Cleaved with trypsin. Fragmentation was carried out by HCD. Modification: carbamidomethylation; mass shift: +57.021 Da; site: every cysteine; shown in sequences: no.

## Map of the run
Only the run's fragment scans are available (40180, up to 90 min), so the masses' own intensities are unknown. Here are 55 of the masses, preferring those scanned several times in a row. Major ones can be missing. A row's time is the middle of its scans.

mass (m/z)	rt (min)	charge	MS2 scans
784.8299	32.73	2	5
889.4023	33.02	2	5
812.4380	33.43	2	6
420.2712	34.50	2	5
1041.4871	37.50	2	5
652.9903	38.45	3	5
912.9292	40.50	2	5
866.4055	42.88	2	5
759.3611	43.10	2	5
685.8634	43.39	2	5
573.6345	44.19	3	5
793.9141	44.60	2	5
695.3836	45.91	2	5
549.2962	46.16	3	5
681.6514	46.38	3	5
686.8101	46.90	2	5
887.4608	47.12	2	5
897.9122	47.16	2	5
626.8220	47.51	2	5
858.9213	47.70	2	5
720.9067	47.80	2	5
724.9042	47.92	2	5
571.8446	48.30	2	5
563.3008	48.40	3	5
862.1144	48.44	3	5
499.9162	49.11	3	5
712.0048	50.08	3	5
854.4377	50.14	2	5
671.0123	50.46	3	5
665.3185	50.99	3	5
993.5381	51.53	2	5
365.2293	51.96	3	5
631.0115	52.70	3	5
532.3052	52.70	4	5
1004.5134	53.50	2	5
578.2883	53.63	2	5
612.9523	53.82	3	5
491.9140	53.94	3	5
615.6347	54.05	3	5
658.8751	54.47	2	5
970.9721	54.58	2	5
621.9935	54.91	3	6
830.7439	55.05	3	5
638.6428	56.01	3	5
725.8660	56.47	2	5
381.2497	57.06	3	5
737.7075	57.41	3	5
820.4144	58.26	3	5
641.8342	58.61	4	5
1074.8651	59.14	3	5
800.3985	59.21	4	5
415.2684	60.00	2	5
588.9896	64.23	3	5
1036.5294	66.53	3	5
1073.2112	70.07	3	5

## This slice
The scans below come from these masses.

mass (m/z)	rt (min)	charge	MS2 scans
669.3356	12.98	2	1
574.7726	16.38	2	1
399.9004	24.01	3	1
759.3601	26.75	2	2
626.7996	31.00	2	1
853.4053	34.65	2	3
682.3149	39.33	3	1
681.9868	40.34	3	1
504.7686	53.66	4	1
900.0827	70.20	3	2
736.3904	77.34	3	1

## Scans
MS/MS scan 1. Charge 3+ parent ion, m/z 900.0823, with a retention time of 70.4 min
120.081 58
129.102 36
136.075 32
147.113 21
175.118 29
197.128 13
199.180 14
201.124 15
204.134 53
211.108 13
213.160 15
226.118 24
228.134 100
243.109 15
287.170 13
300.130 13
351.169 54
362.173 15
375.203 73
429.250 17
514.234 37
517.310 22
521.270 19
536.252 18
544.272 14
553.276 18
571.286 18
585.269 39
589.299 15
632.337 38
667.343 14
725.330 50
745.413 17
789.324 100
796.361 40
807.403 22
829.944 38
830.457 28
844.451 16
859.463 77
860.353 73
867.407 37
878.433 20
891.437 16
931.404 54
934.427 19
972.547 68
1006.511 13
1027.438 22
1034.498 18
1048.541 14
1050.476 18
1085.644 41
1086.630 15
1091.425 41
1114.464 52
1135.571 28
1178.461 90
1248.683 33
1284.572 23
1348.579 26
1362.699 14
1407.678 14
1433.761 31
Ions assigned:
imm F	120.081
y1-18	129.102
imm Y	136.075
y1	147.113
int SL	201.124
y2	204.134
b2-17	211.108
b2	228.134
int GQG	243.109
y3-64	287.170
y3	351.169
int FVD	362.173
b3	375.203
y4	514.234
y5-64	521.270
b5-18	571.286
y5	585.269
b5	589.299
y7-64	725.330
y7	789.324
y8-64	796.361
b7	807.403
y8	860.353
y9-64	867.407
y9	931.404
y10-64	1027.438
b10-18	1034.498
y10	1091.425
y11-64	1114.464
y11	1178.461
y25-17(2+)	1284.572
y13	1348.579
b14	1407.678
Candidates, best first: {"LNFVDFATGSLGQGLSCAAGM(ox)AYM(ox)GK": "firm"}

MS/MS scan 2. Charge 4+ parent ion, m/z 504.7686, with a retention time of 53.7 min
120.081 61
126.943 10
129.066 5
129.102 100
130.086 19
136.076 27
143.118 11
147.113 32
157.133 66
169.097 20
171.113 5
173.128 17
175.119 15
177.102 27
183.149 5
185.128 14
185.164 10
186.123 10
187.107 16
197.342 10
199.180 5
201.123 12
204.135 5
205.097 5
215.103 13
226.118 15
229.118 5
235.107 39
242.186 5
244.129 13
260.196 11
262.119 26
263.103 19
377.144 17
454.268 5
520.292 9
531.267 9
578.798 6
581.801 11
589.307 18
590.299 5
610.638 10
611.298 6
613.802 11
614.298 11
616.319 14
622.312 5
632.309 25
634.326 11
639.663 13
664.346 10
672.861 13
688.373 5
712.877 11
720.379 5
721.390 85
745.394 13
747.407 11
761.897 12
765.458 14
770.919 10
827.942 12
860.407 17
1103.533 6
Ions assigned:
imm F	120.081
y1	175.119
a2	187.107
b2	215.103
int DFN	377.144
int PLKD	454.268
y4	531.267
y5-18	614.298
y10(2+)	616.319
y5	632.309
y16(3+)	639.663
y11-17(2+)	664.346
y11(2+)	672.861
y12-17(2+)	712.877
y12(2+)	721.390
y6	745.394
y13(2+)	770.919
y14(2+)	827.942
y7	860.407
y9	1103.533
Candidates, best first: {"VDFNVPLKDKDITNNQR": "firm"}

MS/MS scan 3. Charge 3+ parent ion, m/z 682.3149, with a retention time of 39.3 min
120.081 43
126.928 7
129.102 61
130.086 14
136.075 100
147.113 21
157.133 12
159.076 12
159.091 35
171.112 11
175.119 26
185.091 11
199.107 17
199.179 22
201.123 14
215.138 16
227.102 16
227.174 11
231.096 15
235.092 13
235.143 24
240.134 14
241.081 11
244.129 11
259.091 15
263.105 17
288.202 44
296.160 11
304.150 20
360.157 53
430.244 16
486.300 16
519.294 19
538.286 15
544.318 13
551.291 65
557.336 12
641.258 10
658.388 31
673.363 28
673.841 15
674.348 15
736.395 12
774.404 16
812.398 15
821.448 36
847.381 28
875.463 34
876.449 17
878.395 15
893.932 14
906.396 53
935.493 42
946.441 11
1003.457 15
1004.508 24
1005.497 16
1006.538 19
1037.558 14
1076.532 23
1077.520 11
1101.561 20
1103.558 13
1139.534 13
Ions assigned: none made
Candidates, best first: unknown

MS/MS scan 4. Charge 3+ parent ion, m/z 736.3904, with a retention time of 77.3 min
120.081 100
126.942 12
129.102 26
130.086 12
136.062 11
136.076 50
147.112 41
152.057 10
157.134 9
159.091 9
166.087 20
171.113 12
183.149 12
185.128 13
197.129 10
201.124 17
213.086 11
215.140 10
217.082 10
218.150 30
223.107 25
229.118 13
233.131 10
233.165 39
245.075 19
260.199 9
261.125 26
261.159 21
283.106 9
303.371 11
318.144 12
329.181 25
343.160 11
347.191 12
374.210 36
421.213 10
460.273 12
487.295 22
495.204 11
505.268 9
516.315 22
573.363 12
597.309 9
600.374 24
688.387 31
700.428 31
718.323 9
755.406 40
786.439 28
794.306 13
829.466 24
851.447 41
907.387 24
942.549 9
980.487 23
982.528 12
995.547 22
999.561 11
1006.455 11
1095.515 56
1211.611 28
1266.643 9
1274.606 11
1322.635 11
Ions assigned:
y1-18	129.102
y1-17	130.086
imm Y	136.076
y1	147.112
int LG	171.113
b2-64	197.129
y2-17	201.124
int DE-28	217.082
y2	218.150
int EV	229.118
a2	233.131
int DE	245.075
b2	261.125
y3-18	329.181
int GEVG	343.160
y3	347.191
b3	374.210
y4	460.273
b4	487.295
int YDLI	505.268
y5	573.363
b5	600.374
y6	688.387
b7	786.439
y7	851.447
y8	980.487
b10	999.561
y9	1095.515
y12	1322.635
Candidates, best first: {"M(ox)LLLLGEVGGLDEYDLIEAK": "firm"}

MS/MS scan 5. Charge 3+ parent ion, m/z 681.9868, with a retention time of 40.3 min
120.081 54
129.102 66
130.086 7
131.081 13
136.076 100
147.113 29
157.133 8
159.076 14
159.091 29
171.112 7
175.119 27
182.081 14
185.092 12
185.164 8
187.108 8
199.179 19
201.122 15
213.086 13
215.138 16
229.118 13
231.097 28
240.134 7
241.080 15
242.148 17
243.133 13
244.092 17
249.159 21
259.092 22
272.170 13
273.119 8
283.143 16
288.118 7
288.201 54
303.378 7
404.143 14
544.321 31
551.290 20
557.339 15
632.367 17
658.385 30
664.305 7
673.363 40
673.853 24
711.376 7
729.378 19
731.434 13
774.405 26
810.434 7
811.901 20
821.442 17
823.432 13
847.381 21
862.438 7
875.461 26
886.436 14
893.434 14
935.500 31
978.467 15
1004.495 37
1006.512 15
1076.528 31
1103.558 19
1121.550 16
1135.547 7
Ions assigned:
imm F	120.081
imm Y	136.076
y1	175.119
int VE-28	201.122
int VE	229.118
a2	231.097
b2-18	241.080
int QI	242.148
b2	259.092
y2	288.201
b3-18	404.143
y4	544.321
y5	673.363
y11(2+)	673.853
y12-18(2+)	729.378
y6	774.405
y13(2+)	811.901
y7	875.461
y14(2+)	893.434
y8	1004.495
y9	1103.558
Candidates, best first: {"EEYFEDKVETTEQQIR": "firm"}

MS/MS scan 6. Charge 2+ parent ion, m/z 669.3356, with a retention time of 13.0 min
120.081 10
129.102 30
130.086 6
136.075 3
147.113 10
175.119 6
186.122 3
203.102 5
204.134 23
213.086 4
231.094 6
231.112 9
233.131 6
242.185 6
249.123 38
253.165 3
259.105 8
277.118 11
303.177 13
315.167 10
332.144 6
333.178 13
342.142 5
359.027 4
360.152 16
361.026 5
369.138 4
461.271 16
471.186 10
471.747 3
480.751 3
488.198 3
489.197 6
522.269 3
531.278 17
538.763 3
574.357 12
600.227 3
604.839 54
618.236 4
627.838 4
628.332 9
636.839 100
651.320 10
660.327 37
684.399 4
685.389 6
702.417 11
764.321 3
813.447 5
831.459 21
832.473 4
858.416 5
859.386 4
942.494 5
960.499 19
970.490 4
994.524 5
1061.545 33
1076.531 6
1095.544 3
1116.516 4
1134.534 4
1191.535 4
Ions assigned:
imm F	120.081
y1-18	129.102
y1-17	130.086
y1	147.113
y2-18	186.122
y2	204.134
int LK	242.185
a2	249.123
b2-18	259.105
b2	277.118
y3-18	315.167
y3	333.178
b3-18	360.152
y4	461.271
y8-18(2+)	471.747
y8(2+)	480.751
int TEEQ	488.198
b4-18	489.197
y9-18(2+)	522.269
y9(2+)	531.278
y5	574.357
b5-18	618.236
p-18(2+)	660.327
y6-18	684.399
y6-17	685.389
y6	702.417
y7-18	813.447
y7	831.459
b7-18	859.386
y8-18	942.494
y8	960.499
y9	1061.545
b9-18	1116.516
b9	1134.534
Candidates, best first: {"EFTEEQLKEGK": "firm"}

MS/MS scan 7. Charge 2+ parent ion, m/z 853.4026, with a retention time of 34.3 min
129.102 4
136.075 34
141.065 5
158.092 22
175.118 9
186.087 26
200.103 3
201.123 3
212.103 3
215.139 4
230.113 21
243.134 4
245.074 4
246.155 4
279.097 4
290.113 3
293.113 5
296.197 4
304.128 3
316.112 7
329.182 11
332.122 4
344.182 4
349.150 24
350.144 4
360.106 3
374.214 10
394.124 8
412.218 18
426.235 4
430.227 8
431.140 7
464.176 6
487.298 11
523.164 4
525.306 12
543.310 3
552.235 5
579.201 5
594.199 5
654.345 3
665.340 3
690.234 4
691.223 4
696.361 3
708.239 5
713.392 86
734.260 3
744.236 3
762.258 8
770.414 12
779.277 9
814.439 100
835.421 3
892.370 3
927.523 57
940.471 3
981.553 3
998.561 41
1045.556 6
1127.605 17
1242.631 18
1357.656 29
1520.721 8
Ions assigned:
imm Y	136.075
a2	158.092
y1	175.118
b2	186.087
int QA	200.103
int IT	215.139
int EI	243.134
y2	246.155
int YD	279.097
int DEA	316.112
b3-17	332.122
b3	349.150
int DDE	360.106
y3	374.214
int YDD	394.124
int DDEA	431.140
b4	464.176
y4	487.298
int YDDE	523.164
b5	579.201
b6-18	690.234
b6-17	691.223
y6-17	696.361
b6	708.239
y6	713.392
b7-17	762.258
b7	779.277
y7	814.439
b8	892.370
y8	927.523
y9	998.561
y10	1127.605
y11	1242.631
y12	1357.656
y13	1520.721
Candidates, best first: {"NAYDDEAITPEIQAR": "firm"}

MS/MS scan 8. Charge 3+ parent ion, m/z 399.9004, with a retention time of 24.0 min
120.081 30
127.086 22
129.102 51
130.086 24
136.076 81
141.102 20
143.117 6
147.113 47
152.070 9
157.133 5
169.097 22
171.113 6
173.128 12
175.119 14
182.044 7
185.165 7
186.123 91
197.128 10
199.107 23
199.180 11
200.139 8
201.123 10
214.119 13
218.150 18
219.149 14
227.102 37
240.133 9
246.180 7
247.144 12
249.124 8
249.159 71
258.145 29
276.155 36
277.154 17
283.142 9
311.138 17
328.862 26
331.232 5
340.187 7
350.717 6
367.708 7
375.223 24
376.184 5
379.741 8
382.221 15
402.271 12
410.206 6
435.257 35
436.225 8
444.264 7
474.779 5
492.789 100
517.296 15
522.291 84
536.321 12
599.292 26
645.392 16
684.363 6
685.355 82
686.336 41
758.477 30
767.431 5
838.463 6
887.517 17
Ions assigned:
y1-18	129.102
y1-17	130.086
y1	147.113
a2	186.123
y2-18	200.139
y2-17	201.123
b2	214.119
y2	218.150
y9(3+)	328.862
y3	331.232
int PEL	340.187
y7(2+)	379.741
y4	402.271
y8-18(2+)	435.257
y8(2+)	444.264
y9(2+)	492.789
y5	517.296
y6	645.392
y7	758.477
y8	887.517
Candidates, best first: {"NVPELKDALAK": "firm"}

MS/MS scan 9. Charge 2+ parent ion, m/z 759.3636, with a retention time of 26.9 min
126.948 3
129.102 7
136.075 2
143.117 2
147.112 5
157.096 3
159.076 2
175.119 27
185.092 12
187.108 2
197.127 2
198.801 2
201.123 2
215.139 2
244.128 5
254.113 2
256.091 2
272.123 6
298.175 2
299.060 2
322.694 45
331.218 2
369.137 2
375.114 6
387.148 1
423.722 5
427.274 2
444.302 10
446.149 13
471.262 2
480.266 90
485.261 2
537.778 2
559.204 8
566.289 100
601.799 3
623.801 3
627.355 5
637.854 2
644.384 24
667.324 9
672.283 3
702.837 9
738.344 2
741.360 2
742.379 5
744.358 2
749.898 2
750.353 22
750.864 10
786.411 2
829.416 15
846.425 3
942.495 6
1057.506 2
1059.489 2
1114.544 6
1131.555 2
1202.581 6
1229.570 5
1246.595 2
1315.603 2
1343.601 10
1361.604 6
Ions assigned:
a2	157.096
int AS	159.076
y1	175.119
b2	185.092
int IS	201.123
a3	244.128
b3-18	254.113
b3	272.123
y2	331.218
b4-18	369.137
int SDGD	375.114
b4	387.148
y7(2+)	423.722
y3-17	427.274
y3	444.302
y8-18(2+)	471.262
y8(2+)	480.266
y9(2+)	537.778
b6	559.204
y10(2+)	566.289
y11(2+)	623.801
y5-17	627.355
y5	644.384
y12(2+)	667.324
b7	672.283
y13(2+)	702.837
y6-17	742.379
p-18(2+)	750.353
y7-17	829.416
y8-17	942.495
y10-17	1114.544
y11-17	1229.570
y11	1246.595
a13	1315.603
b13	1343.601
Candidates, best first: {"(ac)-AASDGDISDAELRR": "firm"}

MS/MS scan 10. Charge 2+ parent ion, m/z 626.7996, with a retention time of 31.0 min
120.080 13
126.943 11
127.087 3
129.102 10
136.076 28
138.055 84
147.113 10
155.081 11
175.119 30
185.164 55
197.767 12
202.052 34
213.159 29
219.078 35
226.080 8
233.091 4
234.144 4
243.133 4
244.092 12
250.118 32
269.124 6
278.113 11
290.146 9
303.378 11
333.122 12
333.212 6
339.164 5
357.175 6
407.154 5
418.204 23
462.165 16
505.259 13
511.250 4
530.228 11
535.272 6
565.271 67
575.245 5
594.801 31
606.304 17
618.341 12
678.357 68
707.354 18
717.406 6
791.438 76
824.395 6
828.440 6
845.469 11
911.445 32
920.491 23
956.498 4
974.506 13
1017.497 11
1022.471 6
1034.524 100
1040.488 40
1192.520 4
Ions assigned:
imm F	120.080
b2-64	155.081
y1	175.119
b2	219.078
int NE-18	226.080
int EL	243.133
int NE	244.092
b3-64	269.124
y2	290.146
b3	333.122
int NEL-18	339.164
int NEL	357.175
y3	418.204
b4	462.165
b5-64	511.250
y4	565.271
b5	575.245
p-64(2+)	594.801
y5	678.357
y6	791.438
y7	920.491
y8-17	1017.497
y8	1034.524
Candidates, best first: {"AM(ox)NELLFQDR": "good"}

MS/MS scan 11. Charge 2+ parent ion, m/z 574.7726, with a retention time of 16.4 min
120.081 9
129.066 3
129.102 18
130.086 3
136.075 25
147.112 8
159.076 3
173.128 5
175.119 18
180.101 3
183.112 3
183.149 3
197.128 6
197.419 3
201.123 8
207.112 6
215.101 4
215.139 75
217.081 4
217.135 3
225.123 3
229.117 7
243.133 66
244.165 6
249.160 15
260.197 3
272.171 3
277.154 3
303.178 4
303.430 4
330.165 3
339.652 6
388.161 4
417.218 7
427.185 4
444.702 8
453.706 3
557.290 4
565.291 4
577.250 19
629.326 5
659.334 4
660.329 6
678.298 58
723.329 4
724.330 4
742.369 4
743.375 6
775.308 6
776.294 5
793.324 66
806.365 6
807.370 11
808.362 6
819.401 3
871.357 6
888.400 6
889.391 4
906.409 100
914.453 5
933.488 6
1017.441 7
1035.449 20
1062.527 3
Ions assigned:
y1	175.119
int LD-28	201.123
a2	215.139
int DT	217.081
b2-18	225.123
int LD	229.117
b2	243.133
y2	303.178
int LDT	330.165
y5(2+)	339.652
y6-18(2+)	388.161
y3	417.218
y7-18(2+)	444.702
y7(2+)	453.706
y4	577.250
y5	678.298
y6-18	775.308
y6-17	776.294
y6	793.324
y7-18	888.400
y7	906.409
y8-18	1017.441
y8	1035.449
Candidates, best first: {"LELDTCNQR": "firm"}

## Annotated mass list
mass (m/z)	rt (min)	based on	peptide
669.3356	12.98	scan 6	EFTEEQLKEGK
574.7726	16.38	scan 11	LELDTCNQR
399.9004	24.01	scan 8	NVPELKDALAK
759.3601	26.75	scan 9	(ac)-AASDGDISDAELRR
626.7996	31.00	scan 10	AM(ox)NELLFQDR
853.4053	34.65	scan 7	NAYDDEAITPEIQAR
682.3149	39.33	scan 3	unlabelled
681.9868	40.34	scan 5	EEYFEDKVETTEQQIR
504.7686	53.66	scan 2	VDFNVPLKDKDITNNQR
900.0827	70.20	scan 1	LNFVDFATGSLGQGLSCAAGM(ox)AYM(ox)GK
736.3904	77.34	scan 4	M(ox)LLLLGEVGGLDEYDLIEAK